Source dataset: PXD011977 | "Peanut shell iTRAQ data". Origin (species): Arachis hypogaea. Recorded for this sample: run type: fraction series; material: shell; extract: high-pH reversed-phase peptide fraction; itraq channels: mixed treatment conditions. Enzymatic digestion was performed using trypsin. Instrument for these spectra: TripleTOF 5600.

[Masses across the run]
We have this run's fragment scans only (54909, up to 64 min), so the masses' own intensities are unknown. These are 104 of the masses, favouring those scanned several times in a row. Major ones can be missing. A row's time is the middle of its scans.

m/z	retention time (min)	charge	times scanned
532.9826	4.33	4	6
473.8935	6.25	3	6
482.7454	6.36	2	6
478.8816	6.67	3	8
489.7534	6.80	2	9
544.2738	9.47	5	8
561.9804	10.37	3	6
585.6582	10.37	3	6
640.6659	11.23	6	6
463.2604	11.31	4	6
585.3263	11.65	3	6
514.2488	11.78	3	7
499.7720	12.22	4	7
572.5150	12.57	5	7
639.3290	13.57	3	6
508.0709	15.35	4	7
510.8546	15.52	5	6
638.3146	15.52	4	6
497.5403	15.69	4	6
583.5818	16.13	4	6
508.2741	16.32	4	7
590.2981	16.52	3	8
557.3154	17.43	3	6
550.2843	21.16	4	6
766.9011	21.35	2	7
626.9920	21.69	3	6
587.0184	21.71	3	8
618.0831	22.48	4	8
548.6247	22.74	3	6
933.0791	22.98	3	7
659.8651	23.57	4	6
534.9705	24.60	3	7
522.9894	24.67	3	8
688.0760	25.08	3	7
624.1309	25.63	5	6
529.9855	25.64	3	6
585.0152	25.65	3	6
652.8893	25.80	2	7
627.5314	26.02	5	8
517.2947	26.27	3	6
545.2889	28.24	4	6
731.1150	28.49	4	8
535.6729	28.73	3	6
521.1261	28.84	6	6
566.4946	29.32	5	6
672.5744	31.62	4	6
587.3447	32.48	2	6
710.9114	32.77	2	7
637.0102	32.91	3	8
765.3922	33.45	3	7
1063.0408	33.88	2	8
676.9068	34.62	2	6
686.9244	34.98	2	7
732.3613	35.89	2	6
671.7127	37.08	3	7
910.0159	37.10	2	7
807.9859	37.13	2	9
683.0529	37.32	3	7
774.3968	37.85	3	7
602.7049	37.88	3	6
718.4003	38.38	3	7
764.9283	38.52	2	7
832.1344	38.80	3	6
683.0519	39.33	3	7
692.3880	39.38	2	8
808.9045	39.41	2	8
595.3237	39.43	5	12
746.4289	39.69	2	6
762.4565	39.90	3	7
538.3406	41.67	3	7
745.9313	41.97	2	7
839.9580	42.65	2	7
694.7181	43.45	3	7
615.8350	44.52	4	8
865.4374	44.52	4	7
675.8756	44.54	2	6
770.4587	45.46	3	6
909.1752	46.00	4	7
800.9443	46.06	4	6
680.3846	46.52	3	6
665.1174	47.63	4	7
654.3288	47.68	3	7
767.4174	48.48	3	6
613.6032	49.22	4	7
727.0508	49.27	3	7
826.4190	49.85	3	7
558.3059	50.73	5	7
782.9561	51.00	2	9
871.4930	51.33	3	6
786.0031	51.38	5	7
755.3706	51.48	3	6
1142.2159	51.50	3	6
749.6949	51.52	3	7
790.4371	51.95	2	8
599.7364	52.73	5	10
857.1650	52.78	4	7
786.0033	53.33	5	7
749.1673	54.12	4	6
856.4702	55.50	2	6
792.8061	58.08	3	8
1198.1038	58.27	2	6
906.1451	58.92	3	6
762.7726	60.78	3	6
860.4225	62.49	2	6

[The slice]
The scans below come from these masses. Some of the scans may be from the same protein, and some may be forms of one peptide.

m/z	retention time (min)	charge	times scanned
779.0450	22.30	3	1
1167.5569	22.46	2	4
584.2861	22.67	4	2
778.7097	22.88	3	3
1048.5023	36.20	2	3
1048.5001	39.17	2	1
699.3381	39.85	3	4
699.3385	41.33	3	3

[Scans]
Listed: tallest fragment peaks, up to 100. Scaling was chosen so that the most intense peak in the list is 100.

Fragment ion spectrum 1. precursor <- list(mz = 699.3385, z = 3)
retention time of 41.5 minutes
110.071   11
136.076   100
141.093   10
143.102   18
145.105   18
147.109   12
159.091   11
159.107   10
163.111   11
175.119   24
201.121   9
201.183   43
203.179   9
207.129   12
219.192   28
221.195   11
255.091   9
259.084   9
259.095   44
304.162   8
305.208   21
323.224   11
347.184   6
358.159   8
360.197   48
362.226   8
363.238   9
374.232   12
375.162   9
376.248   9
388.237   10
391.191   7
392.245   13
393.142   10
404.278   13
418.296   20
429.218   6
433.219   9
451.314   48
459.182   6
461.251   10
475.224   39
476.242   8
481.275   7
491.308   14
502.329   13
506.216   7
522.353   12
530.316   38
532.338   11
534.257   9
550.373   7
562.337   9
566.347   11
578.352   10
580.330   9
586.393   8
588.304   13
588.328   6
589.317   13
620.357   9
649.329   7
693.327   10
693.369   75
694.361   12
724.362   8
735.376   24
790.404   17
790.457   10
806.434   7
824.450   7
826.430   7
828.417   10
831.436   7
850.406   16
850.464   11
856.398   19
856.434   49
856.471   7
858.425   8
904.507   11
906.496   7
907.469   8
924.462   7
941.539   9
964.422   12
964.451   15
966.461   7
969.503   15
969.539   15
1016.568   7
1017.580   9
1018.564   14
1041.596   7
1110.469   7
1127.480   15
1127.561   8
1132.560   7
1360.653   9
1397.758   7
Peak identities: y1 175.12, y3 360.20, y4 475.22, y5 588.30, y6 735.38, y7 850.41, y8 964.45, b1 392.25, b2 491.31, b3 578.35, b4 693.37, b5 856.43, b6 969.50, y9-NH3 1110.47, Imm-Y 136.08
Top hit: [iTRAQ8plex]-SVSDYLYNN[Deamidated]FLN[Deamidated]GQR, very strong

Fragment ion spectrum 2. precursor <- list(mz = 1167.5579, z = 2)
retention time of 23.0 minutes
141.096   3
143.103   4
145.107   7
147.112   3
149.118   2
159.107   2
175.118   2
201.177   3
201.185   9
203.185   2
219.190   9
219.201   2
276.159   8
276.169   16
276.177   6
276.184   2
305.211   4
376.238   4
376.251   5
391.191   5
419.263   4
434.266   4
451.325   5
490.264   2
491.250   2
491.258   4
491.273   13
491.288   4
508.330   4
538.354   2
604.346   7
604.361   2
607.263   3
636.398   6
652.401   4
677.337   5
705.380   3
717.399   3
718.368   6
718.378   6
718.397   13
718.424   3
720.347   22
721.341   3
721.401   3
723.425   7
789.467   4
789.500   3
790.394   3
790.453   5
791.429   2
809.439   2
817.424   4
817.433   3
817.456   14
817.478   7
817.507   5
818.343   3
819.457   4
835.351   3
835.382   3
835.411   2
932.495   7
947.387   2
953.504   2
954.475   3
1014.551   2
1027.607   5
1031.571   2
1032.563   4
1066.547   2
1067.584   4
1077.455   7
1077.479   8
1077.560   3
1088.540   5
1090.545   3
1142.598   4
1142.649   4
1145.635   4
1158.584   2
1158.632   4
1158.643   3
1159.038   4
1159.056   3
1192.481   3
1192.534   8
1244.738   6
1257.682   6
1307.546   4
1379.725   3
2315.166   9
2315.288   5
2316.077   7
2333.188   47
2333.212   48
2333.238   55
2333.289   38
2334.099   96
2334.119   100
Peak identities: y1 175.12, y2 276.17, y3 391.19, y5 607.26, y6 720.35, y7 835.38, y9 1077.48, y11 1307.55, b1 376.25, b2 491.27, b3 604.36, b4 718.40, b5 817.48, b7 1027.61, b8 1142.65, b9 1257.68, y7-NH3 818.34, precursor-H2O²⁺ 1158.58, precursor-NH3²⁺ 1159.06, whole tag 305.21
Top hit: [iTRAQ8plex]-ADLNVPLDDNQN[Deamidated]ITDDTR, very strong

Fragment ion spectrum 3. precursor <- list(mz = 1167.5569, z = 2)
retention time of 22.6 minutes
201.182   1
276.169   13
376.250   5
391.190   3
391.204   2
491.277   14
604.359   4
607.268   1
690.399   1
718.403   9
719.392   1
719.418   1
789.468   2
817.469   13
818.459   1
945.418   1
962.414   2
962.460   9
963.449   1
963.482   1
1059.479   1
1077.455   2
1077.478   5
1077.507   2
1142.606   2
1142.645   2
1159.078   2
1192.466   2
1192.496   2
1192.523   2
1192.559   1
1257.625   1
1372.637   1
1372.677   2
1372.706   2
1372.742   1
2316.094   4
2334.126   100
Same precursor as scan 2 and at about the same time. A modification may sit on another residue here, which would move the fragments between the two sites. Recurring here: that scan's b3, b4, b5, b8, y2, y3, y5 and y9.
Peak identities: y2 276.17, y3 391.19, y5 607.27, y8 962.46, y9 1077.48, y10 1192.50, b1 376.25, b2 491.28, b3 604.36, b4 718.40, b5 817.47, b8 1142.65, b10 1372.68, y8-NH3 945.42, y9-H2O 1059.48, precursor-NH3²⁺ 1159.08, precursor 2334.13
Top hit: [iTRAQ8plex]-ADLNVPLDDN[Deamidated]QNITDDTR, very strong

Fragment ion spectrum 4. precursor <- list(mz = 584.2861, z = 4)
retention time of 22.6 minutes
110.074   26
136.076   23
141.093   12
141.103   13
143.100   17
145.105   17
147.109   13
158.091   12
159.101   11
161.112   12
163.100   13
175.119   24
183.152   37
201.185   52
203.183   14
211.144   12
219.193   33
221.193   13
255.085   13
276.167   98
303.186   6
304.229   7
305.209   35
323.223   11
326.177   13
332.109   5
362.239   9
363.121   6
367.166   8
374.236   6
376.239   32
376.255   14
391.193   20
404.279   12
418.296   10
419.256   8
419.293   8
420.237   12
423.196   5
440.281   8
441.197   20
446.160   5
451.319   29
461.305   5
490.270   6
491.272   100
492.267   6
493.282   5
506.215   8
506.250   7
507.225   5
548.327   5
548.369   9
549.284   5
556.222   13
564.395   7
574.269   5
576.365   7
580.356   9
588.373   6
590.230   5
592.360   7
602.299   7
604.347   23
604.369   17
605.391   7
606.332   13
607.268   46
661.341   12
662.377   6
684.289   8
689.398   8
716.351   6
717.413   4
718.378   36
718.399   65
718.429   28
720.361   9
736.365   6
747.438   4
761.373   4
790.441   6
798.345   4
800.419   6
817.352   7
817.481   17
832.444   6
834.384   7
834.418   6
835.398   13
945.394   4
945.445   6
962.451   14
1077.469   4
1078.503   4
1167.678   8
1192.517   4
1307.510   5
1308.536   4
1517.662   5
Same neutral mass as scan 2, in a different charge state and at about the same time. A modification may sit on another residue here, which would move the fragments between the two sites. The peaks in common include that scan's b4, b5, y1, y2, y3, y5, y6 and y9.
Peak identities: y1 175.12, y2 276.17, y3 391.19, y4 506.22, y5 607.27, y6 720.36, y7 834.38, y8 962.45, y9 1077.47, y10 1192.52, y11 1307.51, y13 1517.66, b1 376.26, b2 491.27, b3 604.37, b4 718.40, b5 817.48, y1-NH3 158.09, y7-NH3 817.35, y8-NH3 945.45, a3 576.37, internal TDD 332.11, internal PLDD 441.20, internal PLDDN[Deamidated] 556.22
Top hit: [iTRAQ8plex]-ADLNVPLDDN[Deamidated]QNITDDTR, weak; else [iTRAQ8plex]-ADLNVPLDDNQNITDDTR as its M+1 isotope, weak

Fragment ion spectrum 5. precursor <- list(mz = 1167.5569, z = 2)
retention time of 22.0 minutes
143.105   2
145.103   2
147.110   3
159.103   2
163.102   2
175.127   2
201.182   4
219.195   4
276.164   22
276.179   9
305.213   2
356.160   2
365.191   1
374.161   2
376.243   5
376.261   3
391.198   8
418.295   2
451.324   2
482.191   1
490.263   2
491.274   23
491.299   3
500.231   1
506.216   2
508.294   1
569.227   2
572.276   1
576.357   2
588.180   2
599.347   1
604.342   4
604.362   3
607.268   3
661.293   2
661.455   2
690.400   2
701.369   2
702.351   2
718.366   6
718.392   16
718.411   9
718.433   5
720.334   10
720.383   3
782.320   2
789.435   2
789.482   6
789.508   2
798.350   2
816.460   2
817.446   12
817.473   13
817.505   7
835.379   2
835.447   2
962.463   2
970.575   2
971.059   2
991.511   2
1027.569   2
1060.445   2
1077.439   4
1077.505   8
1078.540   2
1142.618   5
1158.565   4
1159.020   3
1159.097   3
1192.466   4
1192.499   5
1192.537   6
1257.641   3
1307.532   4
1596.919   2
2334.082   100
Same precursor as scan 3. A modification may sit on another residue here, which would move the fragments between the two sites. The peaks in common include that scan's b2, b3, b4, b5, y2, y3, y5 and y10.
Peak identities: y2 276.16, y3 391.20, y4 506.22, y5 607.27, y7 835.38, y10 1192.50, y11 1307.53, b1 376.24, b2 491.27, b3 604.36, b4 718.41, b5 817.47, b8 1142.62, b9 1257.64, y3-NH3 374.16, y6-H2O 702.35, y9-NH3 1060.45, b4-NH3 701.37, a3 576.36, precursor-H2O²⁺ 1158.57, whole tag 305.21
Top hit: [iTRAQ8plex]-ADLNVPLDDNQN[Deamidated]ITDDTR, moderate; else [iTRAQ8plex]-ADLNVPLDDN[Deamidated]QNITDDTR, very weak

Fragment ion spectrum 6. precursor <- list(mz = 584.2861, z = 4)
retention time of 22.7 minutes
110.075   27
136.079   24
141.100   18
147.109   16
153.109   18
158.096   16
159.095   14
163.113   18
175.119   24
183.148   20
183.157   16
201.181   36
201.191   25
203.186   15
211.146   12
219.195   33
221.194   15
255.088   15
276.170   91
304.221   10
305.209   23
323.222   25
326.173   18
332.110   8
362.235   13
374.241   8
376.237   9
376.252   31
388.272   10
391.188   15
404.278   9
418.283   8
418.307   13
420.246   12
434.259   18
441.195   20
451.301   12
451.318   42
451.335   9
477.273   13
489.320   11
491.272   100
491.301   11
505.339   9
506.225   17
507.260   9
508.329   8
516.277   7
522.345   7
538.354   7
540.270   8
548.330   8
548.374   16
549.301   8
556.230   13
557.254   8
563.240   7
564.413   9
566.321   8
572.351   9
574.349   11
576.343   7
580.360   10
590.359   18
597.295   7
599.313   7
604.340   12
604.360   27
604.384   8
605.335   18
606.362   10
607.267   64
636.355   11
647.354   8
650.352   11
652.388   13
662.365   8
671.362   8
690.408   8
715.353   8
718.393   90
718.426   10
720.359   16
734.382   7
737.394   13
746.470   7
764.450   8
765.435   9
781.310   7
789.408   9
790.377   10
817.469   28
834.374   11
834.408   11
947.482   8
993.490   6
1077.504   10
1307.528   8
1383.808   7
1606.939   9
Peak identities: y1 175.12, y2 276.17, y3 391.19, y4 506.23, y5 607.27, y6 720.36, y7 834.41, b1 376.25, b2 491.27, b3 604.36, b4 718.39, b5 817.47, a4 690.41, internal PLD 326.17, internal TDD 332.11, internal PLDD 441.20
Top hit: [iTRAQ8plex]-ADLNVPLDDNQNITDDTR as its M+1 isotope, weak; else [iTRAQ8plex]-ADLNVPLDDN[Deamidated]QNITDDTR, very weak; else [iTRAQ8plex]-ADLNVPLDDNQ[Deamidated]NITDDTR, very weak; else [iTRAQ8plex]-ADLNVPLDDNQN[Deamidated]ITDDTR, very weak

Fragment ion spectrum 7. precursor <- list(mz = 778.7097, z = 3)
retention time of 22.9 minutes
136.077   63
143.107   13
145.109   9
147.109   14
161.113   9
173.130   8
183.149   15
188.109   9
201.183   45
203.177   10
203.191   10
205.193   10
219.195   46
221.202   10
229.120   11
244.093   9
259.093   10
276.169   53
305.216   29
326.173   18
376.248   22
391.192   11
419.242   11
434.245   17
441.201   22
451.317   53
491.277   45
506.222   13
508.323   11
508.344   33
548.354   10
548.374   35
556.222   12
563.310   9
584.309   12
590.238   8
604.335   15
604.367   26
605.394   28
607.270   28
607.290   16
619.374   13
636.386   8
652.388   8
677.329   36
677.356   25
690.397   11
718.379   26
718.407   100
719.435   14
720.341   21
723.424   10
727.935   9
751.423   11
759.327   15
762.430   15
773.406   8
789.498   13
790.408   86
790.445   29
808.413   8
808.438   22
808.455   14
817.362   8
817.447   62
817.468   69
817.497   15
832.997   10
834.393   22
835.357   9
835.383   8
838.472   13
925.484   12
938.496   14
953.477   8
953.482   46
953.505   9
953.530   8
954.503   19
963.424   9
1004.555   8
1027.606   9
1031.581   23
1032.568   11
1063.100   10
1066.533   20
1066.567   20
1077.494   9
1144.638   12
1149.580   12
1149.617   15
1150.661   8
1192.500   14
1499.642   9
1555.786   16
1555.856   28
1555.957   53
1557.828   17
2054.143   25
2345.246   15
The same neutral mass as scan 2, in a different charge state and at about the same time. A modification may sit on another residue here, which would move the fragments between the two sites. The peaks in common include that scan's b4, b5, b7, y2, y3, y5, y6 and y9.
Peak identities: y2 276.17, y3 391.19, y4 506.22, y5 607.27, y6 720.34, y7 834.39, y8 963.42, y9 1077.49, y10 1192.50, y13²⁺ 759.33, b1 376.25, b2 491.28, b3 604.37, b4 718.41, b5 817.47, b7 1027.61, y5-NH3 590.24, y7-NH3 817.36, y13-H2O 1499.64, internal PLD 326.17
Top hit: [iTRAQ8plex]-ADLNVPLDDNQ[Deamidated]NITDDTR, moderate; else [iTRAQ8plex]-ADLNVPLDDNQN[Deamidated]ITDDTR, very weak; else [iTRAQ8plex]-ADLNVPLDDN[Deamidated]QNITDDTR, very weak

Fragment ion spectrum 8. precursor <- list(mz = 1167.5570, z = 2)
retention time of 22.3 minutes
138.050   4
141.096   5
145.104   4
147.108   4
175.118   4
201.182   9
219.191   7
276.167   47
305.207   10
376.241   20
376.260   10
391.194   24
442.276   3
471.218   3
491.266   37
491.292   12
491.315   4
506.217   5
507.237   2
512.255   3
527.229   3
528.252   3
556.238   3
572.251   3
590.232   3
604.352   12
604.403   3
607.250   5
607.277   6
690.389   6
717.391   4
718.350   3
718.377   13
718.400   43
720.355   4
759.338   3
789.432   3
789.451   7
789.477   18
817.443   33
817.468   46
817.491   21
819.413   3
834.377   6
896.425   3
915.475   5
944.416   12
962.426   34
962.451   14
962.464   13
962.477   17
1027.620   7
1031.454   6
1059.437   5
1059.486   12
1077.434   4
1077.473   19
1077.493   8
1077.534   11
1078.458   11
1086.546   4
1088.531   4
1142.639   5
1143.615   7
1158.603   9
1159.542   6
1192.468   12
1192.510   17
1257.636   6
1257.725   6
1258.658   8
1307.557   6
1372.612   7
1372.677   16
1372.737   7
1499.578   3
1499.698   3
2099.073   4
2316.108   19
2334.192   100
Same precursor as scan 3 and at about the same time. Recurring here: scan 3's b8, b10, y2, y3, y5, y8, y9 and y10.
Peak identities: y1 175.12, y2 276.17, y3 391.19, y4 506.22, y5 607.28, y6 720.36, y8 962.45, y9 1077.47, y10 1192.51, y11 1307.56, y13²⁺ 759.34, b3 604.35, b4 718.40, b5 817.47, b7 1027.62, b8 1142.64, b10 1372.68, y5-NH3 590.23, y9-H2O 1059.49, a5 789.48, internal N[Deamidated]QNI 471.22
Top hit: [iTRAQ8plex]-ADLNVPLDDN[Deamidated]QNITDDTR, very strong

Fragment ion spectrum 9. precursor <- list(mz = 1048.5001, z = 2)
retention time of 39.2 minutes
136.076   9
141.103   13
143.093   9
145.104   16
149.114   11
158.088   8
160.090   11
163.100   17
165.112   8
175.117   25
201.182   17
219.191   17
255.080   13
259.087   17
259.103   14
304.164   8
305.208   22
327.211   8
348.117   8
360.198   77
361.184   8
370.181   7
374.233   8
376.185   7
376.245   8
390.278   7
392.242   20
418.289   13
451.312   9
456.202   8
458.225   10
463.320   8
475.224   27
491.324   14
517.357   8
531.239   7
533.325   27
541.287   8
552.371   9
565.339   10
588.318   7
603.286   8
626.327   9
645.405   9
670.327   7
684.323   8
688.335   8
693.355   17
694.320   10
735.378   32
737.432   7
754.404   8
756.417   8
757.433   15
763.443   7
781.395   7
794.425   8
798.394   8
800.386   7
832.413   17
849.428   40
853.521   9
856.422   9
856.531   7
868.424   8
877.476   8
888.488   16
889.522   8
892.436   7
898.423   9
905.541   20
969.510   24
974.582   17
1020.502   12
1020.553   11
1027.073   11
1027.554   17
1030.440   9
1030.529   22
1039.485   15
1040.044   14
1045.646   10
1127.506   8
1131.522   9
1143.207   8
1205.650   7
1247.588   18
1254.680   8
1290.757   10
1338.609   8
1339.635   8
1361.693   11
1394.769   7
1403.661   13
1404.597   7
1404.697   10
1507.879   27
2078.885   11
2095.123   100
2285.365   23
Same neutral mass as scan 1, at another charge, but 2 min earlier. A modification may sit on another residue here, which would move the fragments between the two sites. The peaks in common include scan 1's b1, b5, b6, y1, y3, y4, y5 and y6.
Peak identities: y1 175.12, y3 360.20, y4 475.22, y5 588.32, y6 735.38, y7 849.43, y9 1127.51, y11 1403.66, b1 392.24, b5 856.42, b6 969.51, b8 1247.59, a2 463.32, internal FLN[Deamidated] 376.19, Imm-Y 136.08
Top hit: [iTRAQ8plex]-SVSDYLYN[Deamidated]NFLN[Deamidated]GQR, strong; else [iTRAQ8plex]-SVSDYLYN[Deamidated]NFLNGQ[Deamidated]R, very weak

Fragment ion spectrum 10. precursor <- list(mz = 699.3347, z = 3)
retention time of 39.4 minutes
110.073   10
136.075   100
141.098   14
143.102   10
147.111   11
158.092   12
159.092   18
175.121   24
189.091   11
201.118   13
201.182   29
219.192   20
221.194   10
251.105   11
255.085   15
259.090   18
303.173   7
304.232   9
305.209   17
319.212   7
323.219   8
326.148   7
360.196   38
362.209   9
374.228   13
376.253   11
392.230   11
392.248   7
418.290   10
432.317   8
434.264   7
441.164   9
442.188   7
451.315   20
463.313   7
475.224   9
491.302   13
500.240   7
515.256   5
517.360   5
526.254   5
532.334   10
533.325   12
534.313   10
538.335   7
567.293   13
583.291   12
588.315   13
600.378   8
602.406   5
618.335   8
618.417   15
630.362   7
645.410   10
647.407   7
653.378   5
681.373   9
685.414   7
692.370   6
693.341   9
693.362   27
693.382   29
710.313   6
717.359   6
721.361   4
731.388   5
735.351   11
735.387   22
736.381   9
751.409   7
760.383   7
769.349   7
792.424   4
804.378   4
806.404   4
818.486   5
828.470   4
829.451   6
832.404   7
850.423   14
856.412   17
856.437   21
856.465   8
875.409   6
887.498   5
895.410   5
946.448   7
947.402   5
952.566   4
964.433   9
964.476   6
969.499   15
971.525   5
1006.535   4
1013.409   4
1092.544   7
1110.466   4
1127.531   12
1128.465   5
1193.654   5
Same neutral mass as scan 9, in a different charge state and at about the same time. A modification may sit on another residue here, which would move the fragments between the two sites. Shared peaks include that scan's b1, b5, y1, y3, y4, y5, y6 and y9.
Peak identities: y1 175.12, y2 303.17, y3 360.20, y4 475.22, y5 588.32, y6 735.39, y7 850.42, y8 964.43, y9 1127.53, b1 392.25, b4 693.38, b5 856.44, y1-NH3 158.09, y9-NH3 1110.47, a2 463.31, precursor-H2O³⁺ 693.34, Imm-Y 136.08
Top hit: [iTRAQ8plex]-SVSDYLYNN[Deamidated]FLN[Deamidated]GQR, moderate; else [iTRAQ8plex]-SVSDYLYN[Deamidated]NFLN[Deamidated]GQR, very weak

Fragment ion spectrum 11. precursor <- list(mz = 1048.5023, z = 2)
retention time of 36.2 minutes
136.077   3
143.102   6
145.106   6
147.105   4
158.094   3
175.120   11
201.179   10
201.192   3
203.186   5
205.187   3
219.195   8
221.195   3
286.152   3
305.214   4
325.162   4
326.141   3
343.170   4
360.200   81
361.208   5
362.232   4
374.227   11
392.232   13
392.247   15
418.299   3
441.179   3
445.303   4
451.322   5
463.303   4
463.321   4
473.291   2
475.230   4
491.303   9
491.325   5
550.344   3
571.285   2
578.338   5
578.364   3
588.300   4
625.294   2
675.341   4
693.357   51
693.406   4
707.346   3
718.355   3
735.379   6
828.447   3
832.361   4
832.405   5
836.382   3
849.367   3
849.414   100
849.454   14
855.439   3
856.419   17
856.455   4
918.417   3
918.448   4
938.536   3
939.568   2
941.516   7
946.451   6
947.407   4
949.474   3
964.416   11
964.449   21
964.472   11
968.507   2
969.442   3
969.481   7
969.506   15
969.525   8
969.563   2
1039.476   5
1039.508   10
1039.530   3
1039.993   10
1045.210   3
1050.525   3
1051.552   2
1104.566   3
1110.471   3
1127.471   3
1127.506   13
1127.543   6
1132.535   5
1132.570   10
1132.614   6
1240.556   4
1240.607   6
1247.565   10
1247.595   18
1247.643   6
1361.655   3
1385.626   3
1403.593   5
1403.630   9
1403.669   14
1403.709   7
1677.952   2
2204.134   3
The same neutral mass as scan 1, at another charge, but 5 min earlier. A modification may sit on another residue here, which would move the fragments between the two sites. The peaks in common include that scan's b5, b6, y1, y3, y4, y5, y6 and y8.
Peak identities: y1 175.12, y3 360.20, y4 475.23, y5 588.30, y6 735.38, y7 849.41, y8 964.45, y9 1127.51, y10 1240.61, y11 1403.67, b1 392.25, b3 578.34, b5 856.42, b6 969.53, b7 1132.57, b8 1247.60, b9 1361.66, y1-NH3 158.09, y2-NH3 286.15, y3-NH3 343.17, y5-NH3 571.29, y6-NH3 718.36, y7-NH3 832.41, y8-NH3 947.41, y9-NH3 1110.47, a2 463.32, a3 550.34, a5 828.45, precursor-H2O²⁺ 1039.51, precursor-NH3²⁺ 1039.99, Imm-Y 136.08, whole tag 305.21
Top hit: [iTRAQ8plex]-SVSDYLYN[Deamidated]NFLN[Deamidated]GQR, very strong

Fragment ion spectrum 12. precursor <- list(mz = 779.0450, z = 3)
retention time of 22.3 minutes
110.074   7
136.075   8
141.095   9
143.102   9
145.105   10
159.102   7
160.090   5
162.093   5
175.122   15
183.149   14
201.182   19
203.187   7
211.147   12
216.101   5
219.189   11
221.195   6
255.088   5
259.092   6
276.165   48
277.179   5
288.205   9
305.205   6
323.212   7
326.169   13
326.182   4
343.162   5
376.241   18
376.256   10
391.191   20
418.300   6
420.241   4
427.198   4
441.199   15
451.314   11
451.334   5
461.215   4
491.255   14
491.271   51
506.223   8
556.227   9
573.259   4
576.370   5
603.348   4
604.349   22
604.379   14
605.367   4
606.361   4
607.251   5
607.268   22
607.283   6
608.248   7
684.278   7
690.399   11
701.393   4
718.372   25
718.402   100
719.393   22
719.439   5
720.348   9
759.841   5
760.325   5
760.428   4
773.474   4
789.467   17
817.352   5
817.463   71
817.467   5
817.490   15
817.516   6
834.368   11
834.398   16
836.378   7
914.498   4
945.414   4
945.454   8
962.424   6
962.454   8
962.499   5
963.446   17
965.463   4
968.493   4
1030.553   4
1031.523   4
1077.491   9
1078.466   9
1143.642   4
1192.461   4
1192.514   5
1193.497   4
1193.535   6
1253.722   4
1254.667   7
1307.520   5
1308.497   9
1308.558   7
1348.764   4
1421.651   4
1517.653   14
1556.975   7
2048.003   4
Peak identities: y1 175.12, y2 276.17, y3 391.19, y4 506.22, y5 607.27, y6 720.35, y7 834.40, y8 962.45, y9 1077.49, y10 1192.51, y11 1307.52, y13 1517.65, b1 376.26, b2 491.27, b3 604.35, b4 718.40, b5 817.47, y8-NH3 945.41, a3 576.37, internal PLD 326.17, internal DLN 343.16, internal PLDD 441.20, internal PLDDN[Deamidated] 556.23, internal PLDDN[Deamidated]Q 684.28
Top hit: [iTRAQ8plex]-ADLNVPLDDN[Deamidated]QNITDDTR as its M+1 isotope, moderate; else [iTRAQ8plex]-ADLNVPLDDNQ[Deamidated]NITDDTR as its M+1 isotope, very weak

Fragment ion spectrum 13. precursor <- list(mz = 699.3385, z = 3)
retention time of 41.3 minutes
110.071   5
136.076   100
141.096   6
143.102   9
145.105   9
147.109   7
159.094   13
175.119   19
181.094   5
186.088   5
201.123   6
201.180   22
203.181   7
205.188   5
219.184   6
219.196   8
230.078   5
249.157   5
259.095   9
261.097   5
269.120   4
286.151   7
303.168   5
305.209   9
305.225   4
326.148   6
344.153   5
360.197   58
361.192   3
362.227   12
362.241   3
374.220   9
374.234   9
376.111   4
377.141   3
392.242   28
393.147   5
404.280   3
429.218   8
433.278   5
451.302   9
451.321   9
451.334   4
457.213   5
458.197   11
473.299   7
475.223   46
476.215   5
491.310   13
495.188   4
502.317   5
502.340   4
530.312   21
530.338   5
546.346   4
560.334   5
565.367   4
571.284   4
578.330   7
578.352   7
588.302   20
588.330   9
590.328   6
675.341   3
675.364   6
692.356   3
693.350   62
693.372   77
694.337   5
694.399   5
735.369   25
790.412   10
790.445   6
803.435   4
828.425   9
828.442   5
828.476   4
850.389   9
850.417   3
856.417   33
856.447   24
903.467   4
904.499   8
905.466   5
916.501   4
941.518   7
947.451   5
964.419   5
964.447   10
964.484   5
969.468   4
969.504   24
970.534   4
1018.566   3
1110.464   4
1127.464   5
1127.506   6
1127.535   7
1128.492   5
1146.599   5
The same precursor as scan 1 and at about the same time. Shared peaks include that scan's b6, y1, y3, y4, y5, y6, y7 and y8.
Peak identities: y1 175.12, y3 360.20, y4 475.22, y5 588.30, y6 735.37, y7 850.42, y8 964.45, y9 1127.51, b1 392.24, b2 491.31, b3 578.35, b4 693.37, b5 856.45, b6 969.50, y2-NH3 286.15, y4-H2O 457.21, y4-NH3 458.20, y5-NH3 571.28, y9-NH3 1110.46, b2-H2O 473.30, b3-H2O 560.33, b4-H2O 675.36, a6 941.52, precursor-H2O³⁺ 693.35, internal GQ 186.09, internal NN[Deamidated] 230.08, internal NN[Deamidated]F 377.14, Imm-Y 136.08, whole tag 305.21
Top hit: [iTRAQ8plex]-SVSDYLYNN[Deamidated]FLN[Deamidated]GQR, strong

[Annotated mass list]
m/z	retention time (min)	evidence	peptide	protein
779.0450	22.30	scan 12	[iTRAQ8plex]-ADLNVPLDDN[Deamidated]QNITDDTR as its M+1 isotope (uncertain)	Phosphoglycerate kinase (A0A444Y0K3)
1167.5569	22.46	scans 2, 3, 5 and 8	[iTRAQ8plex]-ADLNVPLDDN[Deamidated]QNITDDTR	Phosphoglycerate kinase (A0A444Y0K3)
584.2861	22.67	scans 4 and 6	[iTRAQ8plex]-ADLNVPLDDN[Deamidated]QNITDDTR (uncertain)	Phosphoglycerate kinase (A0A444Y0K3)
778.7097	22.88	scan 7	[iTRAQ8plex]-ADLNVPLDDNQ[Deamidated]NITDDTR (site uncertain)	Phosphoglycerate kinase (A0A444Y0K3)
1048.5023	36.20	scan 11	[iTRAQ8plex]-SVSDYLYN[Deamidated]NFLN[Deamidated]GQR	Acidic endochitinase (A0A6B9VCC1)
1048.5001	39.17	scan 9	[iTRAQ8plex]-SVSDYLYN[Deamidated]NFLN[Deamidated]GQR (site uncertain)	Acidic endochitinase (A0A6B9VCC1)
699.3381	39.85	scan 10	[iTRAQ8plex]-SVSDYLYNN[Deamidated]FLN[Deamidated]GQR (site uncertain)	Acidic endochitinase (A0A6B9VCC1)
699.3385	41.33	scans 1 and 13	[iTRAQ8plex]-SVSDYLYNN[Deamidated]FLN[Deamidated]GQR	Acidic endochitinase (A0A6B9VCC1)